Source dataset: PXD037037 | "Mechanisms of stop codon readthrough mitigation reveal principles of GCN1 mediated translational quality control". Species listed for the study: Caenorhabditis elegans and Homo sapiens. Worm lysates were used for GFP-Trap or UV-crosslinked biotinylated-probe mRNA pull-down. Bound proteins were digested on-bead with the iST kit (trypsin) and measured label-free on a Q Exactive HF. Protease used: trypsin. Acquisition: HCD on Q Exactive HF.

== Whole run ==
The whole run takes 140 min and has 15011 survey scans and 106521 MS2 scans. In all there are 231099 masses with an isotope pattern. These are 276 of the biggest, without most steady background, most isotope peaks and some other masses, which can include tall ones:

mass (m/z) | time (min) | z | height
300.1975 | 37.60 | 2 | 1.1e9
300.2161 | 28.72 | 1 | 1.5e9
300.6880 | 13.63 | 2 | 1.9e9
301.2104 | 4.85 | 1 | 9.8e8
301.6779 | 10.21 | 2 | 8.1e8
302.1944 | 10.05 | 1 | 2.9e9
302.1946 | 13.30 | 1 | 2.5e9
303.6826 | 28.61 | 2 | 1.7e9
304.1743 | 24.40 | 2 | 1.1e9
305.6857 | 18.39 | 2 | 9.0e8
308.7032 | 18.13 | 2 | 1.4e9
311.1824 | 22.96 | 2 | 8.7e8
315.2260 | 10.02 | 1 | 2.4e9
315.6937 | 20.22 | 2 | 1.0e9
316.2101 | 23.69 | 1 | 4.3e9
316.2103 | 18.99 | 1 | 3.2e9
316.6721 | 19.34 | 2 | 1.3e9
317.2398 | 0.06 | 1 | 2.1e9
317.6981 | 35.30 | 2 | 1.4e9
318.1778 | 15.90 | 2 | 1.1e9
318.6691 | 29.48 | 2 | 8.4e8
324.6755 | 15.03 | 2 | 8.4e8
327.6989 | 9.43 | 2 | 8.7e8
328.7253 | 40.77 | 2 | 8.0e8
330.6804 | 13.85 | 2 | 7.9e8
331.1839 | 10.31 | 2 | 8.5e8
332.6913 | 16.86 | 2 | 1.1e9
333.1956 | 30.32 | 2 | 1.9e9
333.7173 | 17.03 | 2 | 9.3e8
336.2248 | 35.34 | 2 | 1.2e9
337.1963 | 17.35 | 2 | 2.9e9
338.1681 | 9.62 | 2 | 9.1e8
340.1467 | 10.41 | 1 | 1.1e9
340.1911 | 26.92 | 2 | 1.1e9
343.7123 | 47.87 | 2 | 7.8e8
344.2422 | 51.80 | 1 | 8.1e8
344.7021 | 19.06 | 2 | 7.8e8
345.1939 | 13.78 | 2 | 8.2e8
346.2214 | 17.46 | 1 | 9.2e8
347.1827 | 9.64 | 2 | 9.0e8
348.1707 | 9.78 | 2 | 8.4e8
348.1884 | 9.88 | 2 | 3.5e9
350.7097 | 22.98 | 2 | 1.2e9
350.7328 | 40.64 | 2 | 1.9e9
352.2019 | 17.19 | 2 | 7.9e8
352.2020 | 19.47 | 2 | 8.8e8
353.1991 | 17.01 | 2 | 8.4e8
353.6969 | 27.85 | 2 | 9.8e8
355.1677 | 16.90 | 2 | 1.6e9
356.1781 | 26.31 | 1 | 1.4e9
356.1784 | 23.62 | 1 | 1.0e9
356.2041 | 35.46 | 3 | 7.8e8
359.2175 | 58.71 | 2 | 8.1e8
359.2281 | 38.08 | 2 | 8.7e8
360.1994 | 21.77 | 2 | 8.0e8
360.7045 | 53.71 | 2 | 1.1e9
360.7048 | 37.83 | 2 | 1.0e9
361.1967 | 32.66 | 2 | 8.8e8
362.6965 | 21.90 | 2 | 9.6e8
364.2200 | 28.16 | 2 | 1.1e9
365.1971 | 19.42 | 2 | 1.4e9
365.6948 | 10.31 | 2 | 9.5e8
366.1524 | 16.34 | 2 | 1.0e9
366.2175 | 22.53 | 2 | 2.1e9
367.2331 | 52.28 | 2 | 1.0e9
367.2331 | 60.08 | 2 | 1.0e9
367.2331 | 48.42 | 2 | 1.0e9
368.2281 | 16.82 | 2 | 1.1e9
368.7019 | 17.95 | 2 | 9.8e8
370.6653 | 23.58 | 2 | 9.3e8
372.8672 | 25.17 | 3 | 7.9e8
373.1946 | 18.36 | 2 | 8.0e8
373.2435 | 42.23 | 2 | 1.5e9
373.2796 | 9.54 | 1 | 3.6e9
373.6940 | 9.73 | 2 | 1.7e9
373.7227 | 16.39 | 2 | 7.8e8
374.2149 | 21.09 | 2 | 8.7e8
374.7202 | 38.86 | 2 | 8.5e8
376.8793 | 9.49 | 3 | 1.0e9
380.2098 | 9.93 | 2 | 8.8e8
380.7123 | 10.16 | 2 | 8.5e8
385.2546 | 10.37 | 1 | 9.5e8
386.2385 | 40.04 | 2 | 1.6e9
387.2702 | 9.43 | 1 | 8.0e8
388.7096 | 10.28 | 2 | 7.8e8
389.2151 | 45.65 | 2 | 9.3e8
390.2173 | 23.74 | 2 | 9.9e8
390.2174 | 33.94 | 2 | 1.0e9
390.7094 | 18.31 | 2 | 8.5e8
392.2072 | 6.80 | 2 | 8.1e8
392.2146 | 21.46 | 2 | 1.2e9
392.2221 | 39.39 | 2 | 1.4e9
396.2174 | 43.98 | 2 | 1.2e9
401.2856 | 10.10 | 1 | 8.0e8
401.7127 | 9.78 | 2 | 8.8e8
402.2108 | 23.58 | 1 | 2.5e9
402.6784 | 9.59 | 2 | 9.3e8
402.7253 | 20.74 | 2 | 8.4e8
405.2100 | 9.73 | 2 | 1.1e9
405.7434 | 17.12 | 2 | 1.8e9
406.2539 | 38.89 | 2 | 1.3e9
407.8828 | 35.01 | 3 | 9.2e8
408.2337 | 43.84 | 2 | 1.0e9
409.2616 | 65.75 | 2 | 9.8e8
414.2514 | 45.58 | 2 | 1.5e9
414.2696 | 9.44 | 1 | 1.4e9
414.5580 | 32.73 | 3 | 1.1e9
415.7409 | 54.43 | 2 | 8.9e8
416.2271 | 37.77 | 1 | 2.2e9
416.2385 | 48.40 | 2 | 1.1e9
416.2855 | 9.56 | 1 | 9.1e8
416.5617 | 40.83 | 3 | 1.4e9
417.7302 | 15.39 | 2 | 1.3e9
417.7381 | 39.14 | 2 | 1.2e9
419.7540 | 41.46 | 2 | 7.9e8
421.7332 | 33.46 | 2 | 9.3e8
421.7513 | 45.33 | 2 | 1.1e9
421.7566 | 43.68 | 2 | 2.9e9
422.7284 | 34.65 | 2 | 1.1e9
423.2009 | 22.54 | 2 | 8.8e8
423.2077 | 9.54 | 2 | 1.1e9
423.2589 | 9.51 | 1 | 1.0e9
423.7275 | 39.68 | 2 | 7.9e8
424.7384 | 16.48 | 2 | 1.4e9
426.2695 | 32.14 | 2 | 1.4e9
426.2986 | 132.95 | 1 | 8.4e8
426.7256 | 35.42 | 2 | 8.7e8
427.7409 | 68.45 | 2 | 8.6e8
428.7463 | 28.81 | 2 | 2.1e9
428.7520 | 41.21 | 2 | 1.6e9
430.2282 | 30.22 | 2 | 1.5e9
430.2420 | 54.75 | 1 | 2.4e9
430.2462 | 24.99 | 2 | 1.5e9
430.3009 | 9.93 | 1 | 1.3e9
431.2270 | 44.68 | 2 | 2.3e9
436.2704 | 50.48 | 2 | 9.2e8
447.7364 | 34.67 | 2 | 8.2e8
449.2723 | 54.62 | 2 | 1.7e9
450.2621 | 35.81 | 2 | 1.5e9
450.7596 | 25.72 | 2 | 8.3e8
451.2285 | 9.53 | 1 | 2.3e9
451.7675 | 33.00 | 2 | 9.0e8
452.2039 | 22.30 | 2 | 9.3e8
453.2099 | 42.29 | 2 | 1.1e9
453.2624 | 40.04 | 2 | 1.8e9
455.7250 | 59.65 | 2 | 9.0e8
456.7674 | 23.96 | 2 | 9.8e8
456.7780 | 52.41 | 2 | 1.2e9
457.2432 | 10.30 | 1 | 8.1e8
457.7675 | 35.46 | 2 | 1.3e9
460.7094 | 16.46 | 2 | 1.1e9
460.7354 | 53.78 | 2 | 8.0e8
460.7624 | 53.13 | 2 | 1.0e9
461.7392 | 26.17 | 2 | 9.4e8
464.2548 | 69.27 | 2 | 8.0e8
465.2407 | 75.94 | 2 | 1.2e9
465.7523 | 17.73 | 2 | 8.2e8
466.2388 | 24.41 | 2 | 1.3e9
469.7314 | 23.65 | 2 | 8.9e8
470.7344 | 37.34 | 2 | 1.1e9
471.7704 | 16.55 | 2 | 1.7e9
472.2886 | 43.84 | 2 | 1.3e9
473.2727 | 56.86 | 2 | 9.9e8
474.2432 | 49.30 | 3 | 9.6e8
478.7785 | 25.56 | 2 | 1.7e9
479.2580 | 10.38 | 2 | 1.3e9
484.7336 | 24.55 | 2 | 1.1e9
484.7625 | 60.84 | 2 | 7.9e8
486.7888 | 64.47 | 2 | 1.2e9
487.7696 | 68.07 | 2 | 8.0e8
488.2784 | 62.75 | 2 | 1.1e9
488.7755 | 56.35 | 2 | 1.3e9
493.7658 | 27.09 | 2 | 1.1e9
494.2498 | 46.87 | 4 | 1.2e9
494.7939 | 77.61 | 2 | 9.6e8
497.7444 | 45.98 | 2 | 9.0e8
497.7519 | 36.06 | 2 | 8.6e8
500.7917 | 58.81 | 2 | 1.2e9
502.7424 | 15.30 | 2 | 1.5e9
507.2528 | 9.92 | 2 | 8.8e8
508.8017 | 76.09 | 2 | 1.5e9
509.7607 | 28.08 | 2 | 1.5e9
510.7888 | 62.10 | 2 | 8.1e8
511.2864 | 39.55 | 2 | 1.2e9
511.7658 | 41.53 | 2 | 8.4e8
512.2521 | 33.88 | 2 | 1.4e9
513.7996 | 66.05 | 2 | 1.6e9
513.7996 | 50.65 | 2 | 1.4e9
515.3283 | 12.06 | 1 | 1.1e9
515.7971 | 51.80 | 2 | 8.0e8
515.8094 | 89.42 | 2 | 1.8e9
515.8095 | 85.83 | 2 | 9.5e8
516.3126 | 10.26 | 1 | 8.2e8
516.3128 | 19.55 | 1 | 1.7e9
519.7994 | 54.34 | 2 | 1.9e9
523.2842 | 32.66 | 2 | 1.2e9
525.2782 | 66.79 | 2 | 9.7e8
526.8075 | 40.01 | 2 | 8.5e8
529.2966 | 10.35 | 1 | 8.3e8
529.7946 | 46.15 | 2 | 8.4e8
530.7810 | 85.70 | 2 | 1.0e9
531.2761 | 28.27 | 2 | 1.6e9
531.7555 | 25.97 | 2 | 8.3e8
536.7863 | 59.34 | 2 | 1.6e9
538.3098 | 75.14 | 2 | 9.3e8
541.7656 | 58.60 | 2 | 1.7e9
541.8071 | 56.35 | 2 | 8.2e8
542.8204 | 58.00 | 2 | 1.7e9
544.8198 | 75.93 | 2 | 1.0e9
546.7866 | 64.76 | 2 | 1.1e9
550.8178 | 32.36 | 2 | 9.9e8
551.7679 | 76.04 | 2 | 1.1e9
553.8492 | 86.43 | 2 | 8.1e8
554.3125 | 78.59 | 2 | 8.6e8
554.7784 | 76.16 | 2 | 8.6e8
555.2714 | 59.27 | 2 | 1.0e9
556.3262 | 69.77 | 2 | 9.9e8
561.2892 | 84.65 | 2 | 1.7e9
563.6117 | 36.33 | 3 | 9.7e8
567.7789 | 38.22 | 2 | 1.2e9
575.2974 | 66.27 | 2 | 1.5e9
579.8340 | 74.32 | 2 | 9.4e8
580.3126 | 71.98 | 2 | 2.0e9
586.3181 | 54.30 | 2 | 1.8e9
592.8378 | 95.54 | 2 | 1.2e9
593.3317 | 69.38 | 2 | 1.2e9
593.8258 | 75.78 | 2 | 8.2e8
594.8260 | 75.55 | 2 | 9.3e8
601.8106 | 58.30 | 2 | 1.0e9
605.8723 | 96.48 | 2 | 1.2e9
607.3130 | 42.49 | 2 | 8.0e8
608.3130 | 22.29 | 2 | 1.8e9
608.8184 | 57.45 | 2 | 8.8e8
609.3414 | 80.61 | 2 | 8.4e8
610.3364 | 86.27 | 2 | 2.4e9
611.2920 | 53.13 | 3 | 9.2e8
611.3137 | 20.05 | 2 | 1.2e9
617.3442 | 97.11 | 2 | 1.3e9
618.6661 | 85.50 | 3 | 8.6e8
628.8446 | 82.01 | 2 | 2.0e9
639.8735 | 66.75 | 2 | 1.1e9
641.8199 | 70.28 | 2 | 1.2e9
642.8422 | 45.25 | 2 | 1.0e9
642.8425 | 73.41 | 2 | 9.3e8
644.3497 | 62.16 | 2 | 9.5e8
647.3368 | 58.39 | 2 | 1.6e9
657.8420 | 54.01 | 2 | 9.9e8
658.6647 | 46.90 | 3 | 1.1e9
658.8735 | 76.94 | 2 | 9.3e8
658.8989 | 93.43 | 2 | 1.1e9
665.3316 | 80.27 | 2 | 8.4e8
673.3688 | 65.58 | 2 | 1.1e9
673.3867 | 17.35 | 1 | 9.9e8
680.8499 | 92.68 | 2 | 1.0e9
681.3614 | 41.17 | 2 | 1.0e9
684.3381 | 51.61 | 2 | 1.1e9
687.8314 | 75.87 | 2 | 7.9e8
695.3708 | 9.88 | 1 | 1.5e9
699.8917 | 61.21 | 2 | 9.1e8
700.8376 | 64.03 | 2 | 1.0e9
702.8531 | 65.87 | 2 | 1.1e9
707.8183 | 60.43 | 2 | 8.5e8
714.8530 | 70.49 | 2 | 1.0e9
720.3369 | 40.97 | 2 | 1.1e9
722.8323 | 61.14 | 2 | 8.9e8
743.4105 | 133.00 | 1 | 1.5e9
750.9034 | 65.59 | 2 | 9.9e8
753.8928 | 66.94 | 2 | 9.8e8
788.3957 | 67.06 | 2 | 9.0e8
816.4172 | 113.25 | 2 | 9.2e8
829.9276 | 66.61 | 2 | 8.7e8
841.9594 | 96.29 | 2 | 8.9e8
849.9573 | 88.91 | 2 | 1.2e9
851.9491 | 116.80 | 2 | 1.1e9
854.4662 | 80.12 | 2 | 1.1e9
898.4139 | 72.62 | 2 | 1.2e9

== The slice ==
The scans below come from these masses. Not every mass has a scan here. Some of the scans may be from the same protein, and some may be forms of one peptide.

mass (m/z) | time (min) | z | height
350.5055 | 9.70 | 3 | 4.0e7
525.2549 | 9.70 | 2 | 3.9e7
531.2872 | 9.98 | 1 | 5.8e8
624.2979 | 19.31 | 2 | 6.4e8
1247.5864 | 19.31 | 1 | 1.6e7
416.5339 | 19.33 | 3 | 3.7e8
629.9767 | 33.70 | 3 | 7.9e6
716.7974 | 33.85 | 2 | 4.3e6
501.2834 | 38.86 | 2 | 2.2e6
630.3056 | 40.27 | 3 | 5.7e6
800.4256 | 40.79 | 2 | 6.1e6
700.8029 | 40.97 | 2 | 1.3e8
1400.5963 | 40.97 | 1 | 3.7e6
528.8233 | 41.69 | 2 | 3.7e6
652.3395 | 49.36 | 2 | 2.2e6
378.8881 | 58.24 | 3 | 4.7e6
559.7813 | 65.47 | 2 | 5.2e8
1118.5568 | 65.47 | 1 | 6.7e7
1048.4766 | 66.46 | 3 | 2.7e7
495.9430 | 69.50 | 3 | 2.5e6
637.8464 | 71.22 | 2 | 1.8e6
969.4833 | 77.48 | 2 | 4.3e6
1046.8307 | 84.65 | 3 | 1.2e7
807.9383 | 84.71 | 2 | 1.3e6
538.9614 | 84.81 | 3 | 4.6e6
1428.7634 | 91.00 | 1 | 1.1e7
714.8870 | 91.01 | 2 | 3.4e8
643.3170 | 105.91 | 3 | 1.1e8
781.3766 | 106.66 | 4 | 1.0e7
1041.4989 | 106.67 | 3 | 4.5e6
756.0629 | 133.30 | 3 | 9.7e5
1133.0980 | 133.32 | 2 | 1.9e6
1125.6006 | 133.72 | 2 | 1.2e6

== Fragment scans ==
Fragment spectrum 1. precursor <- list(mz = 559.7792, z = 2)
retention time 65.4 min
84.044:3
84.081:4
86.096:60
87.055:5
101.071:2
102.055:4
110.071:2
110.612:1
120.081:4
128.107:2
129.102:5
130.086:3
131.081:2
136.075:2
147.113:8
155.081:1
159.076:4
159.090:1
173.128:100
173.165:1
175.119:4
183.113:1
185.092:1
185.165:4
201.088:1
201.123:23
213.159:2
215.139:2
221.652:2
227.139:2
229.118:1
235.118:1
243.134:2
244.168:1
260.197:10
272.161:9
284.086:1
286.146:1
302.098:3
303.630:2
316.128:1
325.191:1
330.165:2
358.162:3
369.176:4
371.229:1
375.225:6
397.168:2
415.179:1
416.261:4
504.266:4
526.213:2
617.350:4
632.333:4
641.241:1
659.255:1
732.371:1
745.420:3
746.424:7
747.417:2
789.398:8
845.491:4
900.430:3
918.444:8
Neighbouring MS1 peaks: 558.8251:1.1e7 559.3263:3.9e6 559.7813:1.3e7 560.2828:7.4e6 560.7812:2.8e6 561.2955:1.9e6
Suggested sequence: SLEGDLEDLK
Posterior probability: 0.99
Peak assignments:
Imm-E-H2O: 84.044
Imm-K-NH3: 84.081
Imm-L/I: 86.096
Imm-E: 102.055
y1-H2O: 129.102
y1-NH3: 130.086
y1: 147.113
a2: 173.128
b2-H2O: 183.113
b2: 201.123
int(LE-CO): 215.139
int(DL): 229.118
int(LE): 243.134
y2: 260.197
int(EGD-H2O): 284.086
int(EGD): 302.098
b3: 330.165
int(DLE): 358.162
b4-H2O: 369.176
y3: 375.225
int(LEGD): 415.179
y4: 504.266
y5: 617.350
y6: 732.371
y7: 789.398
y8-H2O: 900.430
y8: 918.444

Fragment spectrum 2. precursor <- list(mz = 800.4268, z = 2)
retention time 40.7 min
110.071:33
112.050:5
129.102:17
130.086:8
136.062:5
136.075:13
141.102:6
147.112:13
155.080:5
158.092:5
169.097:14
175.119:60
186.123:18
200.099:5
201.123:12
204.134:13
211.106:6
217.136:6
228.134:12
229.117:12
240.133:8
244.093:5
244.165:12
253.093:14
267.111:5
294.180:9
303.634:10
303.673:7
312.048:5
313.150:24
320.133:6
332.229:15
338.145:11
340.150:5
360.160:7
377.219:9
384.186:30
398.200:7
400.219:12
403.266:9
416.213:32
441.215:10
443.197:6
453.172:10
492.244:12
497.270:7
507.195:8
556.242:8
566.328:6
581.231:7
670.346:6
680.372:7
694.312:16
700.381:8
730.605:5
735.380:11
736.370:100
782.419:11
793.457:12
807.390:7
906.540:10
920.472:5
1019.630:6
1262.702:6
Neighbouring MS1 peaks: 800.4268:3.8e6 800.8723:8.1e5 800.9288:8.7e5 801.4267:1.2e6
Suggested sequence: AEHDQLLLNYAK[+57.0215]K
Posterior probability: 0.75
Peak assignments:
Imm-H: 110.071
y1-H2O: 129.102
y1-NH3: 130.086
Imm-Y: 136.075
y1: 147.112
b3-H2O: 320.133
y2: 332.229
b3: 338.145
y3: 403.266
b4: 453.172
y4: 566.328
b5: 581.231
y5: 680.372
b6: 694.312
y11^2+: 700.381
y6: 793.457
b7: 807.390
y7: 906.540
b8: 920.472
y8: 1019.630
y10: 1262.702

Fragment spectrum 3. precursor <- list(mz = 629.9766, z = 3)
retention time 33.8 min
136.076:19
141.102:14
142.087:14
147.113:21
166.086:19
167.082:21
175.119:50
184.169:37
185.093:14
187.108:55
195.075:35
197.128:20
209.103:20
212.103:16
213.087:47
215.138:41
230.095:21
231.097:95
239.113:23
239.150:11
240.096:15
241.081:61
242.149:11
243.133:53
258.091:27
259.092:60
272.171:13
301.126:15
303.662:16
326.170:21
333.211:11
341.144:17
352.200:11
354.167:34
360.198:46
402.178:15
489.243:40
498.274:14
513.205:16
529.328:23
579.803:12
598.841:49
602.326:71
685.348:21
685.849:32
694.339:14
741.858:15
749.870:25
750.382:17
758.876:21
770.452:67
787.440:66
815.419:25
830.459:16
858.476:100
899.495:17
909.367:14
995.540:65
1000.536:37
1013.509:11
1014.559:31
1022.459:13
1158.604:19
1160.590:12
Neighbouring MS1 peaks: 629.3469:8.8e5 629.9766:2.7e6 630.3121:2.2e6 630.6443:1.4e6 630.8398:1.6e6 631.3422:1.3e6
Suggested sequence: EELEQTYHAK[+57.0215]LENAR
Posterior probability: 0.90
Peak assignments:
Imm-Y: 136.076
y1: 175.119
int(HA): 209.103
int(EL-CO): 215.138
a2: 231.097
b2-H2O: 241.081
int(EL): 243.133
b2: 259.092
int(YH): 301.126
b3-H2O: 354.167
y3: 360.198
int(TYH): 402.178
y4: 489.243
y8^2+: 498.274
y9^2+: 579.803
y5: 602.326
y11-H2O^2+: 685.348
y11-NH3^2+: 685.849
y12-H2O^2+: 749.870
y12^2+: 758.876
y6: 787.440
y13^2+: 815.419
y7: 858.476
y8: 995.540
y9: 1158.604

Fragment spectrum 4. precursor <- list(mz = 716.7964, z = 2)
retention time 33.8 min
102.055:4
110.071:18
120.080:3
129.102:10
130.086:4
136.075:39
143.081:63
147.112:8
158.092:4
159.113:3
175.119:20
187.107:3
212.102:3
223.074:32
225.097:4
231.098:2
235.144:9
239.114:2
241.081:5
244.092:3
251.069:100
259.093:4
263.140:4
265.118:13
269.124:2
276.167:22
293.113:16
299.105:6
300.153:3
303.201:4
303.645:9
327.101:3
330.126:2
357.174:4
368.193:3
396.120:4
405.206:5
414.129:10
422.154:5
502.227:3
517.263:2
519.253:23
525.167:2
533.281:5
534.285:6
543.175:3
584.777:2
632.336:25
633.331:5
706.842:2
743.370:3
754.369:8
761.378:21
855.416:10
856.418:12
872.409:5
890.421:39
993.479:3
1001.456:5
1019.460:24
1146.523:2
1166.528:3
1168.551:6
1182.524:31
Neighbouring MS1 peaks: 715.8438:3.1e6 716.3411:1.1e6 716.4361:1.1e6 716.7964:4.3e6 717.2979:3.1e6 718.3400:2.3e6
Suggested sequence: SM[+31.9898]YEEEINETR
Posterior probability: 0.85
Peak assignments:
Imm-E: 102.055
Imm-Y: 136.075
y1-NH3: 158.092
y1: 175.119
a2: 223.074
int(ET): 231.098
int(EE-H2O): 241.081
int(NE): 244.092
b2: 251.069
int(EE): 259.093
int(YE-CO): 265.118
y2: 276.167
int(YE): 293.113
int(M[+31.9898]Y-CO): 299.105
int(M[+31.9898]Y): 327.101
int(EIN): 357.174
b3-H2O: 396.120
y3: 405.206
b3: 414.129
int(YEE): 422.154
y4-NH3: 502.227
y4: 519.253
b4-H2O: 525.167
b4: 543.175
y5: 632.336
y6-H2O: 743.370
y6: 761.378
y7-H2O: 872.409
y7: 890.421
y8-H2O: 1001.456
y8: 1019.460
y9: 1182.524

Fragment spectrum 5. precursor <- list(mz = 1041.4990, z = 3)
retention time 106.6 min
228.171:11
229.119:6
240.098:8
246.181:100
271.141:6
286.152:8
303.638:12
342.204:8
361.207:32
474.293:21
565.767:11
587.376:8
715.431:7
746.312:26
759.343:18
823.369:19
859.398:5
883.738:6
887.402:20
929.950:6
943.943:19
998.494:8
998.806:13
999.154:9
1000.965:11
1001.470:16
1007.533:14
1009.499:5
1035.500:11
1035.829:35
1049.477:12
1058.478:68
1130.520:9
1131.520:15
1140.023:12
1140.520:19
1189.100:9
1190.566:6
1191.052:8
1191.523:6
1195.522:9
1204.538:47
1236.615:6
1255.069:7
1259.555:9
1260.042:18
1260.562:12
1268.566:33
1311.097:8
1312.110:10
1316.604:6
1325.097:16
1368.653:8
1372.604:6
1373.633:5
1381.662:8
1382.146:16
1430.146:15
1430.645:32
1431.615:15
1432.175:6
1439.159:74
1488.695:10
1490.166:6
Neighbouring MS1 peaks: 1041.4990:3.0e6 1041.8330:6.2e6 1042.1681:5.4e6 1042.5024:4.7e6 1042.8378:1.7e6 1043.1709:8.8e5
Suggested sequence: EREMAEIRDQMQQQLNDYEQLLDVK
Posterior probability: 0.98
Peak assignments:
y2-H2O: 228.171
int(LD): 229.119
y2: 246.181
b2: 286.152
int(LLD): 342.204
y3: 361.207
y4: 474.293
b9^2+: 565.767
y5: 587.376
y6: 715.431
b6: 746.312
b12^2+: 759.343
b13^2+: 823.369
b7: 859.398
b14^2+: 887.402
b15^2+: 943.943
b16^2+: 1000.965
b16^2+ isotope: 1001.470
y8: 1007.533
p-H2O^3+: 1035.500
p-NH3^3+: 1035.829
b17-H2O^2+: 1049.477
b17^2+: 1058.478
b9: 1130.520
b18^2+: 1140.023
b18^2+ isotope: 1140.520
y19^2+: 1189.100
b19-H2O^2+: 1195.522
b19^2+: 1204.538
y10: 1236.615
b20-H2O^2+: 1259.555
b20-NH3^2+: 1260.042
b20^2+: 1268.566
b21-NH3^2+: 1316.604
b21^2+: 1325.097
b11-NH3: 1372.604
b22^2+: 1381.662
b23-H2O^2+: 1430.146
b23-NH3^2+: 1430.645
b23^2+: 1439.159
b24^2+: 1488.695

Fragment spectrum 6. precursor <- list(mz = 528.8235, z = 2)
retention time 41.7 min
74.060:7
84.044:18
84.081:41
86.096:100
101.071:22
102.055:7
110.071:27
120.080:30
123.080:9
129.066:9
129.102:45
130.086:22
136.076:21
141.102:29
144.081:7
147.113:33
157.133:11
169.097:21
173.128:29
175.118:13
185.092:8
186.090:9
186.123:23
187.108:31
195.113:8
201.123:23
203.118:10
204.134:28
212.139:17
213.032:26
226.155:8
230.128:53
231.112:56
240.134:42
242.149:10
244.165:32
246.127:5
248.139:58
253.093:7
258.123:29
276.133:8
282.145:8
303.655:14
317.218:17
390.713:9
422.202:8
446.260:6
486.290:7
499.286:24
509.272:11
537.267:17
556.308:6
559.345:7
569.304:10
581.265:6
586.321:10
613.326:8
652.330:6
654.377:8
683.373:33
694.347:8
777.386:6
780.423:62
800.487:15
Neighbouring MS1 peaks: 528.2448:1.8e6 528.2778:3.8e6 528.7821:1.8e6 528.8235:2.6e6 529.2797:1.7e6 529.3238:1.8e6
Suggested sequence: AK[+57.0215]LQIELGK
Posterior probability: 0.70
Other candidates: [+57.0215]-AKLQIELGK, 0.20
Same sequence; the site is what is uncertain.
Peak assignments, taking the likeliest candidate:
Imm-E-H2O: 84.044
Imm-K-NH3: 84.081
Imm-L/I: 86.096
Imm-Q: 101.071
Imm-E: 102.055
y1-H2O: 129.102
y1-NH3: 130.086
y1: 147.113
y2-H2O: 186.123
y2-NH3: 187.108
y2: 204.134
b2-NH3: 240.134
y3: 317.218
y4: 446.260
y5: 559.345
y7: 800.487

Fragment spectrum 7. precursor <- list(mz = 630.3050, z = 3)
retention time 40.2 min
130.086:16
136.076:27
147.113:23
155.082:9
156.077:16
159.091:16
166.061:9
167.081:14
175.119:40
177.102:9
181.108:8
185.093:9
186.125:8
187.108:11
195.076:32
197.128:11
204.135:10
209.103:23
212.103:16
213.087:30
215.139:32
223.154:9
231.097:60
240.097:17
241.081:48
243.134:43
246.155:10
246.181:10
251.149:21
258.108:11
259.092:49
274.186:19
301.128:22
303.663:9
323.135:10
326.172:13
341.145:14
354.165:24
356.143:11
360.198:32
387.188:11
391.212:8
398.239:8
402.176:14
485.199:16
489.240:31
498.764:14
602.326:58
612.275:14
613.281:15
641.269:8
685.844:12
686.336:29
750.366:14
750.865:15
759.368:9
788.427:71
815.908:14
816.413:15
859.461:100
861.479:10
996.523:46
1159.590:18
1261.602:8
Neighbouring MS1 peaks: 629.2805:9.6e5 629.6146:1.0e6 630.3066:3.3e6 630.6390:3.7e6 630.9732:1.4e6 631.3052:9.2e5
Against scan 3, the neutral mass is about 0.99 Da heavier. Shared peaks include scan 3's b2, y1, y3, y4 and y5. Moved by the same mass, divided by the ion's charge: scan 3's y6 to 788.427, y7 to 859.461, y8 to 996.523, y8^2+ to 498.764, y9 to 1159.590.
Suggested sequence: EELEQTYHAK[+58.0055]LENAR
Posterior probability: 0.75
Peak assignments:
Imm-Y: 136.076
y1: 175.119
int(HA-CO): 181.108
int(HA): 209.103
int(EL-CO): 215.139
a2: 231.097
int(EQ-H2O): 240.097
b2-H2O: 241.081
int(EL): 243.134
y2: 246.155
int(EQ): 258.108
b2: 259.092
int(YH): 301.128
b3-H2O: 354.165
y3: 360.198
int(TYH): 402.176
y4: 489.240
y8^2+: 498.764
y5: 602.326
y11-H2O^2+: 685.844
y11-NH3^2+: 686.336
y12-H2O^2+: 750.366
y12-H2O^2+ isotope: 750.865
y12^2+: 759.368
y6: 788.427
y13^2+: 815.908
y13^2+ isotope: 816.413
y7: 859.461
y8: 996.523
y9: 1159.590

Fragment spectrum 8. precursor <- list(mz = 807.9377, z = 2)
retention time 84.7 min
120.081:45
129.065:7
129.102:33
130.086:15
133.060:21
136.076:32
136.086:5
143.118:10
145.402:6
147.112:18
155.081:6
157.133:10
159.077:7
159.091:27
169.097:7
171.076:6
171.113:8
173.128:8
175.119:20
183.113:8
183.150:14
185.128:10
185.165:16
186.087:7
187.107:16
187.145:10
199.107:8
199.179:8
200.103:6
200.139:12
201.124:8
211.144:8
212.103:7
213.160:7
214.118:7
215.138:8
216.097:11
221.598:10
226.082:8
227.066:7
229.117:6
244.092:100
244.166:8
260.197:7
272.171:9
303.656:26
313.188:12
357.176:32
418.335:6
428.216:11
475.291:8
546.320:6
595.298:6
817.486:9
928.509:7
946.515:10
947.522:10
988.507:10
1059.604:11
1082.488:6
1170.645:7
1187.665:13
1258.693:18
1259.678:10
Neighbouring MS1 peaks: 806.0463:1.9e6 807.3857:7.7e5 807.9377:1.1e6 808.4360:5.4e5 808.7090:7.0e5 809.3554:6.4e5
Suggested sequence: DQIAQLEASLAAAK[+58.0055]K
Posterior probability: 0.70
Peak assignments:
y1-H2O: 129.102
y1-NH3: 130.086
y1: 147.112
int(AAA): 214.118
a2: 216.097
b2-H2O: 226.082
b2-NH3: 227.066
b2: 244.092
int(QIA): 313.188
b3: 357.176
b4: 428.216
y4: 475.291
y5: 546.320
y8: 817.486
y9-H2O: 928.509
y9: 946.515
y9 isotope: 947.522
y10: 1059.604
y11-NH3: 1170.645
y11: 1187.665
y12: 1258.693

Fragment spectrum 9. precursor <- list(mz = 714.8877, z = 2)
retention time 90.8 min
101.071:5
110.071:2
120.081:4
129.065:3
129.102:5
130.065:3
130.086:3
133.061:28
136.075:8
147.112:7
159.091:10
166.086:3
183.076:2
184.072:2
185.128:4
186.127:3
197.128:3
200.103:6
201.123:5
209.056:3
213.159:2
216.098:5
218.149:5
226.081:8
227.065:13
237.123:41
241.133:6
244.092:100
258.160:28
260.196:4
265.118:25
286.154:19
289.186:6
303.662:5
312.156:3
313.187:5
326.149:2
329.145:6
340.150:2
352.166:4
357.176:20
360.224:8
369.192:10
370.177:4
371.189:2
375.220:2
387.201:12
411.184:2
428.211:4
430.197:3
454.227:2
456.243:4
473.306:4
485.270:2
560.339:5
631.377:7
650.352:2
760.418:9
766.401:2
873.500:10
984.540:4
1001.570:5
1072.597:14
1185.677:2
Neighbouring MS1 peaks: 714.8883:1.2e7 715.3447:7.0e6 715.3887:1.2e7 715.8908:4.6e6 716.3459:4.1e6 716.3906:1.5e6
Suggested sequence: DQIAQLEASLAAAK
Posterior probability: 0.99
Peak assignments:
Imm-Q: 101.071
y1-H2O: 129.102
y1-NH3: 130.086
y1: 147.112
int(IA): 185.128
int(AQ): 200.103
y2-NH3: 201.123
a2: 216.098
y2: 218.149
b2-H2O: 226.081
b2-NH3: 227.065
b2: 244.092
y3: 289.186
int(QIA): 313.187
b3-NH3: 340.150
b3: 357.176
y4: 360.224
int(QLE): 371.189
b4-NH3: 411.184
b4: 428.211
y5: 473.306
y6: 560.339
y7: 631.377
y8: 760.418
y9: 873.500
y10-NH3: 984.540
y10: 1001.570
y11: 1072.597
y12: 1185.677

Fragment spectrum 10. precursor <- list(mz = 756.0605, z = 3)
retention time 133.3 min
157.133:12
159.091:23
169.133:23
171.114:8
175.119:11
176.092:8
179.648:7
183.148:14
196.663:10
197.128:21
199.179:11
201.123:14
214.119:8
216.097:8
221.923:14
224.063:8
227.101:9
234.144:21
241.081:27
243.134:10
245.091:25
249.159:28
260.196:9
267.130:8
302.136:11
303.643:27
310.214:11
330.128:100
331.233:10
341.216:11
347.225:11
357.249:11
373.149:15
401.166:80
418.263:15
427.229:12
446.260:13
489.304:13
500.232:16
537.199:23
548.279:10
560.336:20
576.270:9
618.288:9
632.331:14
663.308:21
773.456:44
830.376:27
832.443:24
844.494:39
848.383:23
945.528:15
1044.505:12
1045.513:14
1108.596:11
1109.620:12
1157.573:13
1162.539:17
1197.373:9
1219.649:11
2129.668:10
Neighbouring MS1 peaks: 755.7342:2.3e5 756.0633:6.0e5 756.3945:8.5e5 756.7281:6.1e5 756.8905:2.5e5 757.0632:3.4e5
Suggested sequence: M[+15.9949]PYEPLTPVLYLSLWDALK as its M+1 isotope
Posterior probability: 0.90
Peak assignments:
Imm-W: 159.091
b2: 245.091
y2: 260.196
y3: 331.233
int(WDA): 373.149
y4: 446.260
int(VLYL): 489.304
b4: 537.199
y5: 632.331
b7-H2O: 830.376
y7: 832.443
b7: 848.383
y8: 945.528
b9: 1044.505
b9 isotope: 1045.513
y9: 1108.596
b10: 1157.573

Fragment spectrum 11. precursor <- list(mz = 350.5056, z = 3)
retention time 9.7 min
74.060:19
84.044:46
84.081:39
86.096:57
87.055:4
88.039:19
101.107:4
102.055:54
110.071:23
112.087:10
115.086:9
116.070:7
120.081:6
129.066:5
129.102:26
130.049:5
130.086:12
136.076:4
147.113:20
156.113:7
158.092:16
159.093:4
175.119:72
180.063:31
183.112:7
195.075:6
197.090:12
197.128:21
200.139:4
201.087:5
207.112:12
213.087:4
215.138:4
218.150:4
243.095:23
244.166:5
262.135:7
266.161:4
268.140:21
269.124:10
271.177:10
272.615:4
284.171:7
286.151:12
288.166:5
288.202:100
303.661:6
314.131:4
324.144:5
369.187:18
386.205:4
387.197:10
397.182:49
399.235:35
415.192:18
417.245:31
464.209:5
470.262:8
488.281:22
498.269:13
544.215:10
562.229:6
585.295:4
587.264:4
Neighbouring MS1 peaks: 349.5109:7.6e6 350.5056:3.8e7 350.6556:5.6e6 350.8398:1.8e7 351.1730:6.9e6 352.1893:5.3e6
Suggested sequence: EREM[+15.9949]AEIR
Posterior probability: 0.99
Peak assignments:
Imm-E-H2O: 84.044
Imm-L/I: 86.096
a1: 102.055
Imm-R-NH3: 112.087
y1-NH3: 158.092
y1: 175.119
int(AE): 201.087
b2-H2O: 268.140
b2-NH3: 269.124
y2-NH3: 271.177
b4-H2O^2+: 272.615
b2: 286.151
y2: 288.202
a3: 387.197
b3-H2O: 397.182
y3-H2O: 399.235
b3: 415.192
y3: 417.245
y4: 488.281
b4-H2O: 544.215
b4: 562.229

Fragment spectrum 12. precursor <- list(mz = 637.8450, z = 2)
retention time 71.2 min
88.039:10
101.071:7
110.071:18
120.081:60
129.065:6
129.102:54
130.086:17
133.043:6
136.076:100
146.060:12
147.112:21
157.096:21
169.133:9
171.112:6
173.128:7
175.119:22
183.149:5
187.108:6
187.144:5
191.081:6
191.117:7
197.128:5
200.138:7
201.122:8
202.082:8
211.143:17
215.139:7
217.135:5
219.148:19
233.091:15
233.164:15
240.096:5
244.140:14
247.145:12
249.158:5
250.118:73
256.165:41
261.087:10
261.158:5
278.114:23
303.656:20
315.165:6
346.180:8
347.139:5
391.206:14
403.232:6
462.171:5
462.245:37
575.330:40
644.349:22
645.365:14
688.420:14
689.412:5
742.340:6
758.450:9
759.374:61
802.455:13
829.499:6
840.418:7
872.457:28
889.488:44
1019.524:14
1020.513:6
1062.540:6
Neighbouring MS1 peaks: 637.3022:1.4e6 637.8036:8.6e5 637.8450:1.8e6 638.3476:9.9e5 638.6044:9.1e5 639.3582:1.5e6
Suggested sequence: GVVFIN[+0.9840]GQNLGR
Posterior probability: 0.98
Peak assignments:
Imm-Q: 101.071
Imm-F: 120.081
a2: 129.102
b2: 157.096
y1: 175.119
b3: 256.165
b4: 403.232
y6: 644.349
y7-NH3: 742.340
y7: 759.374
y8: 872.457
y9: 1019.524

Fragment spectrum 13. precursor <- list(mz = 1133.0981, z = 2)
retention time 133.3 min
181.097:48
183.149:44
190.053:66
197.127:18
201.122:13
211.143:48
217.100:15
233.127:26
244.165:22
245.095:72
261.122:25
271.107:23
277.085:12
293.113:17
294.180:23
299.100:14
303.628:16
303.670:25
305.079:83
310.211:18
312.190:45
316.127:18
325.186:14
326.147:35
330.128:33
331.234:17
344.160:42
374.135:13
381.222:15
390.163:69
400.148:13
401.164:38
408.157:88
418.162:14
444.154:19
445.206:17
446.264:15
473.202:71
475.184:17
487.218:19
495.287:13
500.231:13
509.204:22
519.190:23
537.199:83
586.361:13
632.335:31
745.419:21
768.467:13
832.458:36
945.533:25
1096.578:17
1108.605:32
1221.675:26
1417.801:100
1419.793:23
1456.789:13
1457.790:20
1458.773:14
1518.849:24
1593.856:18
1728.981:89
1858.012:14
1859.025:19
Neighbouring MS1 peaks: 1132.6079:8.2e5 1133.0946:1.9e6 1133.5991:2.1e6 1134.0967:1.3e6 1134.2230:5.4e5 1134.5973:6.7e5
Suggested sequence: M[+15.9949]PYEPLTPVLYLSLWDALK
Posterior probability: 0.99
Peak assignments:
b2-CH4SO: 181.097
a2: 217.100
b2: 245.095
int(PLT-H2O): 294.180
int(PVL): 310.211
int(PLT): 312.190
y3: 331.234
b3-CH4SO: 344.160
int(PYE): 390.163
b3: 408.157
y4: 446.264
b4-CH4SO: 473.202
int(PYEP): 487.218
a4: 509.204
b4-H2O: 519.190
b4: 537.199
int(PVLYL): 586.361
y5: 632.335
y6: 745.419
y7: 832.458
y8: 945.533
y9: 1108.605
y10: 1221.675
y12: 1417.801
y13: 1518.849
y15: 1728.981
y16: 1858.012
y16 isotope: 1859.025

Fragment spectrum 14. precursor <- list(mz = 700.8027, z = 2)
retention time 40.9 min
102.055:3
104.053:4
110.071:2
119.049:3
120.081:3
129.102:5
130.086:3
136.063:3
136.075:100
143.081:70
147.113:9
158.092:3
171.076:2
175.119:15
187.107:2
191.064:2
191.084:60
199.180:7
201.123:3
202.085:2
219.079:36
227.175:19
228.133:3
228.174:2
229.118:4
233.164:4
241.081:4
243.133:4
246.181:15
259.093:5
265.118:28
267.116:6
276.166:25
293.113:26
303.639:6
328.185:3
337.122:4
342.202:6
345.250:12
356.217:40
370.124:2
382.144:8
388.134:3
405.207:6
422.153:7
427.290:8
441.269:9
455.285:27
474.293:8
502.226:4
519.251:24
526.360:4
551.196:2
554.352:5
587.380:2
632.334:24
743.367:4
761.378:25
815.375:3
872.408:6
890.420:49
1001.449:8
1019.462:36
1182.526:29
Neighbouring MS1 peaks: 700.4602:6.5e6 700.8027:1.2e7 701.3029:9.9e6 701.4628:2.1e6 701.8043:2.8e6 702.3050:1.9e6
Against scan 4, the neutral mass is about 31.99 Da lighter. Shared peaks include scan 4's y2, y3, y4, y5, y6, y7, y8 and y9. Moved by the same mass: scan 4's b2 to 219.079, b3 to 382.144.
Suggested sequence: SMYEEEINETR
Posterior probability: 0.99
Peak assignments:
Imm-E: 102.055
Imm-M: 104.053
Imm-Y: 136.075
y1-NH3: 158.092
y1: 175.119
a2: 191.084
b2: 219.079
int(IN): 228.133
int(EE-H2O): 241.081
int(EI): 243.133
int(EE): 259.093
int(YE-CO): 265.118
y2: 276.166
int(YE): 293.113
int(EEE-H2O): 370.124
b3: 382.144
int(EEE): 388.134
y3: 405.207
int(YEE): 422.153
y4-NH3: 502.226
y4: 519.251
int(YEEE): 551.196
y5: 632.334
y6-H2O: 743.367
y6: 761.378
y7-H2O: 872.408
y7: 890.420
y8-H2O: 1001.449
y8: 1019.462
y9: 1182.526

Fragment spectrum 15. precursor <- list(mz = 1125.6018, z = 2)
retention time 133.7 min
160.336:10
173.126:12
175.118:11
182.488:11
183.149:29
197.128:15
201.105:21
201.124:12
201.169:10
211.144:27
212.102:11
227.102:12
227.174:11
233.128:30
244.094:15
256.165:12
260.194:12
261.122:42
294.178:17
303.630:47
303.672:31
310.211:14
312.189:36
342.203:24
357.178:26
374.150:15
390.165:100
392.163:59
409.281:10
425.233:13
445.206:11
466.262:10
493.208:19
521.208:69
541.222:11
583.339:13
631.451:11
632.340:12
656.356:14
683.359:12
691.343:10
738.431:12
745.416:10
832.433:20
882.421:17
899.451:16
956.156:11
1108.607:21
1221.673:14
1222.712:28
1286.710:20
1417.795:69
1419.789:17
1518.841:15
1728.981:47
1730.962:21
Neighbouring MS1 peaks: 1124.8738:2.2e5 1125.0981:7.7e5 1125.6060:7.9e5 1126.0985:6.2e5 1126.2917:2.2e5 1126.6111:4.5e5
Suggested sequence: MPYEPLTPVLYLSLWDALK as its M+1 isotope
Posterior probability: 0.99
Peak assignments:
a2: 201.105
y2: 260.194
int(PLT-H2O): 294.178
int(PVL): 310.211
int(PLT): 312.189
b3-H2O: 374.150
int(PYE): 390.165
b3: 392.163
a4: 493.208
b4: 521.208
y5: 632.340
y6: 745.416
y9: 1108.607
y10: 1221.673
y12: 1417.795
y13: 1518.841
y15: 1728.981

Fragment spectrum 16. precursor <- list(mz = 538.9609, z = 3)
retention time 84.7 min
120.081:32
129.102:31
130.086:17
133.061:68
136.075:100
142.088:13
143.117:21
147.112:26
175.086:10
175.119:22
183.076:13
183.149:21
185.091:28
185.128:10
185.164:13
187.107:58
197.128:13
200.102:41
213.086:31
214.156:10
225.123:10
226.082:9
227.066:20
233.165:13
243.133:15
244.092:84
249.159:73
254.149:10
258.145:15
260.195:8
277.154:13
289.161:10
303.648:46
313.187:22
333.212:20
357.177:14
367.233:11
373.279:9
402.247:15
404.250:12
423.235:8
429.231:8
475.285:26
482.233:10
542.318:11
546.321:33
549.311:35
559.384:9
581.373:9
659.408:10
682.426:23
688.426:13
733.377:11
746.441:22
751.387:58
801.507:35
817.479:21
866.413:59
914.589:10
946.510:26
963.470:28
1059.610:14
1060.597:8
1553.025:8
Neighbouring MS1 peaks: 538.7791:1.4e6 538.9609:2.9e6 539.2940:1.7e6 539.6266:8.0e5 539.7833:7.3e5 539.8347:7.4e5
Compared with scan 9, this peptide measures about 186.10 Da heavier. Shared peaks include scan 9's b2, b3 and y1. Shifted by that mass: scan 9's y2 to 404.250 (y3 here), y3 to 475.285 (y4 here), y4 to 546.321 (y5 here), y5 to 659.408 (y6 here), y6 to 746.441 (y7 here).
Suggested sequence: DQIAQLEASLAAAK[+58.0055]K
Posterior probability: 0.75
Peak assignments:
y1-H2O: 129.102
y1-NH3: 130.086
y1: 147.112
b2-H2O: 226.082
b2-NH3: 227.066
b2: 244.092
int(QIA): 313.187
y2: 333.212
b3: 357.177
y3: 404.250
y4: 475.285
y5: 546.321
y6: 659.408
y7: 746.441
y8: 817.479
y9: 946.510
y10: 1059.610

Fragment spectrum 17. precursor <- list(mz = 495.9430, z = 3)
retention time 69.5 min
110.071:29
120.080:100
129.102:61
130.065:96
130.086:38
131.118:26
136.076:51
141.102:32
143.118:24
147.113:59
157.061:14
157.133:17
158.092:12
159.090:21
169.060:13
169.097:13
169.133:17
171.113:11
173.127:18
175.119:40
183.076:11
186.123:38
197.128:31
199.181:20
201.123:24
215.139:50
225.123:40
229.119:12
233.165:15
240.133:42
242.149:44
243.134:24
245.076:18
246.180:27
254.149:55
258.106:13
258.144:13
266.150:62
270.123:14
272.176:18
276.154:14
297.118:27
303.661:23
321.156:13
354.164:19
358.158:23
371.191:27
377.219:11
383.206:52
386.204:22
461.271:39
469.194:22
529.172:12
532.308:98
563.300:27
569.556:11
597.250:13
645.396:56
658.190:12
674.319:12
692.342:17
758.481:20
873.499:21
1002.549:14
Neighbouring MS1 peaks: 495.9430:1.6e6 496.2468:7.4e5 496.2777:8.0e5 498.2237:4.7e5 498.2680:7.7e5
Suggested sequence: IQELEDLLAK[+57.0215]EK
Posterior probability: 0.75
Peak assignments:
y1-H2O: 129.102
y1-NH3: 130.086
y1: 147.113
b2-NH3: 225.123
b2: 242.149
y2-H2O: 258.144
y2: 276.154
b3-NH3: 354.164
int(LED): 358.158
b3: 371.191
int(AK[+57.0215]E): 386.204
y3: 461.271
y4: 532.308
y5: 645.396
y6: 758.481
y7: 873.499
y8: 1002.549

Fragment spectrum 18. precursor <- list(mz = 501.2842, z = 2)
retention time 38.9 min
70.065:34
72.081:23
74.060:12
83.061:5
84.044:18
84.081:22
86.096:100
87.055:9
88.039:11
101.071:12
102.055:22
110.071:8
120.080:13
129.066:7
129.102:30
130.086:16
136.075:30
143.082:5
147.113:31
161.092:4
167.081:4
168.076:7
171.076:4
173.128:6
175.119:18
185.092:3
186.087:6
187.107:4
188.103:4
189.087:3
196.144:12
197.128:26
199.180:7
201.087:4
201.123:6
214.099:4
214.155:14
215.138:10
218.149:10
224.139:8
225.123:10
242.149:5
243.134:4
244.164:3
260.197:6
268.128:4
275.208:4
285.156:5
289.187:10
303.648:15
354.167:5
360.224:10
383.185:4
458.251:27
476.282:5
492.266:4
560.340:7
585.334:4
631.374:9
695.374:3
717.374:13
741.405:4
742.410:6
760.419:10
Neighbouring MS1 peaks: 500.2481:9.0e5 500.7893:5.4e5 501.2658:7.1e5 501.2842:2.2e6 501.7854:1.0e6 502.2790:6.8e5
Compared with scan 9, the neutral mass is about 427.21 Da lighter. Recurring here: scan 9's y1, y2, y3, y4, y6, y7 and y8.
Suggested sequence: QLEASLAAAK
Posterior probability: 0.99
Peak assignments:
Imm-E-H2O: 84.044
Imm-K-NH3: 84.081
Imm-L/I: 86.096
a1: 101.071
Imm-E: 102.055
y1-H2O: 129.102
y1-NH3: 130.086
y1: 147.113
y2-NH3: 201.123
a2: 214.155
y2: 218.149
b2-H2O: 224.139
b2-NH3: 225.123
b2: 242.149
y3: 289.187
b3-NH3: 354.167
y4: 360.224
y6: 560.340
y7: 631.374
b7-H2O: 695.374
y8-H2O: 742.410
y8: 760.419

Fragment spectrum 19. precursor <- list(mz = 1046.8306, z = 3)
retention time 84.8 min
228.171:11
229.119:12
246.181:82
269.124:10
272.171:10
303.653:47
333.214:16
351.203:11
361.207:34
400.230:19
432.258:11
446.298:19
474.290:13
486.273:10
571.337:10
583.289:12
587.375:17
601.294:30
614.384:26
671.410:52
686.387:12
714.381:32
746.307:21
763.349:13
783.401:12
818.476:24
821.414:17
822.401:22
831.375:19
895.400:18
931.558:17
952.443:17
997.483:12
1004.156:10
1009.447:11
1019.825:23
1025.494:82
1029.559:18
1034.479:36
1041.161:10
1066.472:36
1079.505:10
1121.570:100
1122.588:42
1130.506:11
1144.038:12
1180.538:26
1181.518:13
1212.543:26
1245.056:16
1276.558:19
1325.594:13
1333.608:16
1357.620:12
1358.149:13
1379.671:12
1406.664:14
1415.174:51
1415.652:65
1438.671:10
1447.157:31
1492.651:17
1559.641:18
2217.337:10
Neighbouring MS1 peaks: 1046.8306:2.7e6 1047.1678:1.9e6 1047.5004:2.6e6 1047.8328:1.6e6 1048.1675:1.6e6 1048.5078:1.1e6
Compared with scan 5, the neutral mass is about 15.99 Da heavier. Shared peaks include that scan's b6, y2, y3, y4 and y5. Shifted by that mass, divided by the ion's charge: that scan's b13^2+ to 831.375, b14^2+ to 895.400, b17^2+ to 1066.472, b20^2+ to 1276.558, b23^2+ to 1447.157.
Suggested sequence: EREMAEIRDQM[+15.9949]QQQLNDYEQLLDVK
Posterior probability: 0.90
Peak assignments:
y2-H2O: 228.171
y2: 246.181
b2-NH3: 269.124
y3: 361.207
y4: 474.290
y5: 587.375
b6: 746.307
b13^2+: 831.375
b14^2+: 895.400
b8-H2O: 997.483
p-CH4SO^3+: 1025.494
p-NH3^3+: 1041.161
b17^2+: 1066.472
b20^2+: 1276.558
b23^2+: 1447.157

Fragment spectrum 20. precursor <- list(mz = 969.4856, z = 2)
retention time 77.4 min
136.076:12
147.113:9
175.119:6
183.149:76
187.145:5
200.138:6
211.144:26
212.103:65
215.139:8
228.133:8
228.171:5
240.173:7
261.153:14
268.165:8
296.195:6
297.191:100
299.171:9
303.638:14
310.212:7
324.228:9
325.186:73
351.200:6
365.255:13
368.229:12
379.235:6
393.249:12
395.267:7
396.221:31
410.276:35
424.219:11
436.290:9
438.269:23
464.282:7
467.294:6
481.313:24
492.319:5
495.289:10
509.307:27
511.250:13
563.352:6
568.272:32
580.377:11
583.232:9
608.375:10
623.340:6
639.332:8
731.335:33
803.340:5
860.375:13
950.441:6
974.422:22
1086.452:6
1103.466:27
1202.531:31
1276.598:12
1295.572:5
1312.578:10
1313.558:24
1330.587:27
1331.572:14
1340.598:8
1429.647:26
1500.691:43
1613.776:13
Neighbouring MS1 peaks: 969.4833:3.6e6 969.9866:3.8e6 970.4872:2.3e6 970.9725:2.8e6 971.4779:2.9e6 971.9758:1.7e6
Suggested sequence: GGPIIAVQVENEYGSYNK
Posterior probability: 0.99
Peak assignments:
Imm-Y: 136.076
y1: 147.113
int(PI-CO): 183.149
int(VQ-CO): 200.138
int(PI): 211.144
b3: 212.103
int(VQ): 228.133
y2: 261.153
int(GPI): 268.165
a4: 297.191
int(AVQ): 299.171
int(PII): 324.228
b4: 325.186
int(PIIA): 395.267
a5: 410.276
y3: 424.219
b5: 438.269
a6: 481.313
b6: 509.307
y4: 511.250
y5: 568.272
a7: 580.377
b7: 608.375
y6: 731.335
y7: 860.375
y8: 974.422
y9: 1103.466
y10: 1202.531
y11-H2O: 1312.578
y11-NH3: 1313.558
y11: 1330.587
y12: 1429.647
y13: 1500.691
y14: 1613.776

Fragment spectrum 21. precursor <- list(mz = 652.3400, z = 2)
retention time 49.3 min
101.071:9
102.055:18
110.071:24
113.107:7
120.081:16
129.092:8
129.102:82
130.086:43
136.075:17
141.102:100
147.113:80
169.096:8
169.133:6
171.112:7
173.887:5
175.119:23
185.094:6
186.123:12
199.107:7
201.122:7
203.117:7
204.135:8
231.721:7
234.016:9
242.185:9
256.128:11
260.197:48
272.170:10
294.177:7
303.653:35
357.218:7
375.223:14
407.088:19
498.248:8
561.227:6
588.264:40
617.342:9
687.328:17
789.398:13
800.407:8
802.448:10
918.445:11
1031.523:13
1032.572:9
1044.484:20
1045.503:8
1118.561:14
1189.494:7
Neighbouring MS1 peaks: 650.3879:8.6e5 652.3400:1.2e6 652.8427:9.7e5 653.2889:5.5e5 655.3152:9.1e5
Relative to scan 1, the neutral mass is about 185.12 Da heavier. Shared peaks include scan 1's y1, y2, y3, y5, y7 and y8.
Suggested sequence: K[+57.0215]SLEGDLEDLK
Posterior probability: 0.85
Other candidates: [+57.0215]-KSLEGDLEDLK, 0.05
Same sequence; the site is what is uncertain.
Peak assignments, taking the likeliest candidate:
Imm-E: 102.055
y1-H2O: 129.102
y1-NH3: 130.086
y1: 147.113
y2-H2O: 242.185
b2-NH3: 256.128
y2: 260.197
y3: 375.223
y5: 617.342
b6: 687.328
y7: 789.398
b7: 800.407
y8: 918.445
y9: 1031.523
b9: 1044.484
y10: 1118.561

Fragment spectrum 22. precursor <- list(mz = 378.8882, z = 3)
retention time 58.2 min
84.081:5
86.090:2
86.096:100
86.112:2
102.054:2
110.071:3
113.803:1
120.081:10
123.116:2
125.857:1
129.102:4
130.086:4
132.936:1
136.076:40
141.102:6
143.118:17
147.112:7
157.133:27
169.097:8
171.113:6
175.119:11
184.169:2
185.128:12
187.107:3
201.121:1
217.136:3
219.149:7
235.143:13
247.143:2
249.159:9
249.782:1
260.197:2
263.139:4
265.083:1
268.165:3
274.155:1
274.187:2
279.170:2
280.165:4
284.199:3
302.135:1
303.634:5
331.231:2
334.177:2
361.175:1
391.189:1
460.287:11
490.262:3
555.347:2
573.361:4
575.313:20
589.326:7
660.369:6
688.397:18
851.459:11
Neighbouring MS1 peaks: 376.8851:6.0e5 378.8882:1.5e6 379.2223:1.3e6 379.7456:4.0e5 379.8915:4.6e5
Suggested sequence: LAVYIDK[+58.0055]VR
Posterior probability: 0.75
Peak assignments:
Imm-L/I: 86.096
Imm-Y: 136.076
int(AV-CO): 143.118
a2: 157.133
int(AV): 171.113
y1: 175.119
b2: 185.128
int(VY-CO): 235.143
int(VY): 263.139
y2: 274.187
b3: 284.199
int(DK[+58.0055]): 302.135
int(AVY): 334.177
y3: 460.287
y4: 575.313
y5: 688.397
y6: 851.459

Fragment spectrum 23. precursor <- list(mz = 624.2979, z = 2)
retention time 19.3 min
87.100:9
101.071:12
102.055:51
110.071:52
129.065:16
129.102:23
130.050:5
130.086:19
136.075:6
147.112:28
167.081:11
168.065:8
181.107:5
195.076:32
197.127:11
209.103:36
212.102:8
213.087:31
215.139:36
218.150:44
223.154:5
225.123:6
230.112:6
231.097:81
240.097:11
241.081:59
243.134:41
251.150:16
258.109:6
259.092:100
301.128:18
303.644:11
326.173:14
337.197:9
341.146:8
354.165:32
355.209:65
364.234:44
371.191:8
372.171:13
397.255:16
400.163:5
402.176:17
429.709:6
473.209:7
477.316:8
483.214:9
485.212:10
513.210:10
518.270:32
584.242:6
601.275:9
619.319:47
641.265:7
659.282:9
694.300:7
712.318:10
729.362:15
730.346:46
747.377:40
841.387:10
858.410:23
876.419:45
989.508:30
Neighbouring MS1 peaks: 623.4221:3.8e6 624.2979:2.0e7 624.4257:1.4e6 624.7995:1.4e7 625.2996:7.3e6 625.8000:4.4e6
Against scan 3, the neutral mass is about 640.33 Da lighter. Recurring here: scan 3's b2. Moved by the same mass: scan 3's y6 to 147.112 (y1 here), y7 to 218.150 (y2 here), y8 to 355.209 (y3 here), y9 to 518.270 (y4 here).
Suggested sequence: EELEQTYHAK
Posterior probability: 0.99
Peak assignments:
Imm-Q: 101.071
a1: 102.055
Imm-H: 110.071
y1-H2O: 129.102
y1-NH3: 130.086
Imm-Y: 136.075
y1: 147.112
int(HA-CO): 181.107
int(HA): 209.103
int(QT-H2O): 212.102
int(EL-CO): 215.139
y2: 218.150
int(EL-H2O): 225.123
int(QT): 230.112
a2: 231.097
int(EQ-H2O): 240.097
b2-H2O: 241.081
int(EL): 243.134
int(EQ): 258.109
b2: 259.092
int(YH): 301.128
y3-H2O: 337.197
b3-H2O: 354.165
y3: 355.209
int(LEQ): 371.191
int(TYH): 402.176
y7-H2O^2+: 429.709
y4: 518.270
y5: 619.319
b6-H2O: 712.318
y6-H2O: 729.362
y6-NH3: 730.346
y6: 747.377
y7-H2O: 858.410
y7: 876.419
y8: 989.508

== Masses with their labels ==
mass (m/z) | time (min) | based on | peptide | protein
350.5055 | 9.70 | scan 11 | EREM[+15.9949]AEIR | LMNB1
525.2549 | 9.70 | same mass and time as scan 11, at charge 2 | EREM[+15.9949]AEIR | LMNB1
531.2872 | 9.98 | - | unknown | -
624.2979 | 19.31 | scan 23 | EELEQTYHAK | LMNB1
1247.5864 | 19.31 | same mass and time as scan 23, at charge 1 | EELEQTYHAK | LMNB1
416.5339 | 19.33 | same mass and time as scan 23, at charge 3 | EELEQTYHAK | LMNB1
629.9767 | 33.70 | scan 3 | EELEQTYHAK[+57.0215]LENAR | LMNB1
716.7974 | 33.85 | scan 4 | SM[+31.9898]YEEEINETR | LMNB1
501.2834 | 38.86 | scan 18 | QLEASLAAAK | LMNB1
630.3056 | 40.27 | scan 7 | EELEQTYHAK[+58.0055]LENAR (uncertain) | LMNB1, if the peptide is right
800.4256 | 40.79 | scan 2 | AEHDQLLLNYAK[+57.0215]K (uncertain) | LMNB1, if the peptide is right
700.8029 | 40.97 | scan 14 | SMYEEEINETR | LMNB1
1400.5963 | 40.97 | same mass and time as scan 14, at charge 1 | SMYEEEINETR | LMNB1
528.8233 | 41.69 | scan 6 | AK[+57.0215]LQIELGK (site uncertain) | LMNB1
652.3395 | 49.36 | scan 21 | K[+57.0215]SLEGDLEDLK (site uncertain) | LMNB1
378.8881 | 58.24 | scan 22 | LAVYIDK[+58.0055]VR (uncertain) | LMNB1, if the peptide is right
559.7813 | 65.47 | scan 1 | SLEGDLEDLK | LMNB1
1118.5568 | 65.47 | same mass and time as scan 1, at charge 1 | SLEGDLEDLK | LMNB1
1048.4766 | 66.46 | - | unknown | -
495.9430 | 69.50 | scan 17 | IQELEDLLAK[+57.0215]EK (uncertain) | LMNB1, if the peptide is right
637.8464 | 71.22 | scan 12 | GVVFIN[+0.9840]GQNLGR | GLB1L2
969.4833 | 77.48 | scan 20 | GGPIIAVQVENEYGSYNK | GLB1L2
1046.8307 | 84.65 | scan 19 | EREMAEIRDQM[+15.9949]QQQLNDYEQLLDVK | LMNB1
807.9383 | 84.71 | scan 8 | DQIAQLEASLAAAK[+58.0055]K (uncertain) | LMNB1, if the peptide is right
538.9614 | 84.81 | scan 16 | DQIAQLEASLAAAK[+58.0055]K (uncertain) | LMNB1, if the peptide is right
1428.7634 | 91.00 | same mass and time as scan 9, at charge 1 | DQIAQLEASLAAAK | LMNB1
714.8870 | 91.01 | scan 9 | DQIAQLEASLAAAK | LMNB1
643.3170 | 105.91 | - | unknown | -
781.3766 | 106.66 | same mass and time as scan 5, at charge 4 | EREMAEIRDQMQQQLNDYEQLLDVK | LMNB1
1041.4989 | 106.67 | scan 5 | EREMAEIRDQMQQQLNDYEQLLDVK | LMNB1
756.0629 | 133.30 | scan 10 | M[+15.9949]PYEPLTPVLYLSLWDALK as its M+1 isotope | GLB1L2
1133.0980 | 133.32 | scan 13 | M[+15.9949]PYEPLTPVLYLSLWDALK | GLB1L2
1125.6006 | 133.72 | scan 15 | MPYEPLTPVLYLSLWDALK as its M+1 isotope | GLB1L2

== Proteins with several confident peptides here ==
- Scans 1, 3, 4, 5, 6, 9, 11, 14, 18, 19, 21 and 23: 10 peptides of Lamin-B1 (LMNB1, P20700, Homo sapiens). These scans cover residues 101-109, 157-181, 210-220, 262-276 and 343-367 of its 586 residues. Scans 2, 7, 8, 16, 17 and 22 may belong here too.
- Scans 10, 12, 13, 15 and 20: 3 peptides of Beta-galactosidase-1-like protein 2 (GLB1L2, Q8IW92, Homo sapiens). These scans cover residues 190-207, 383-401 and 574-585 of its 636 residues.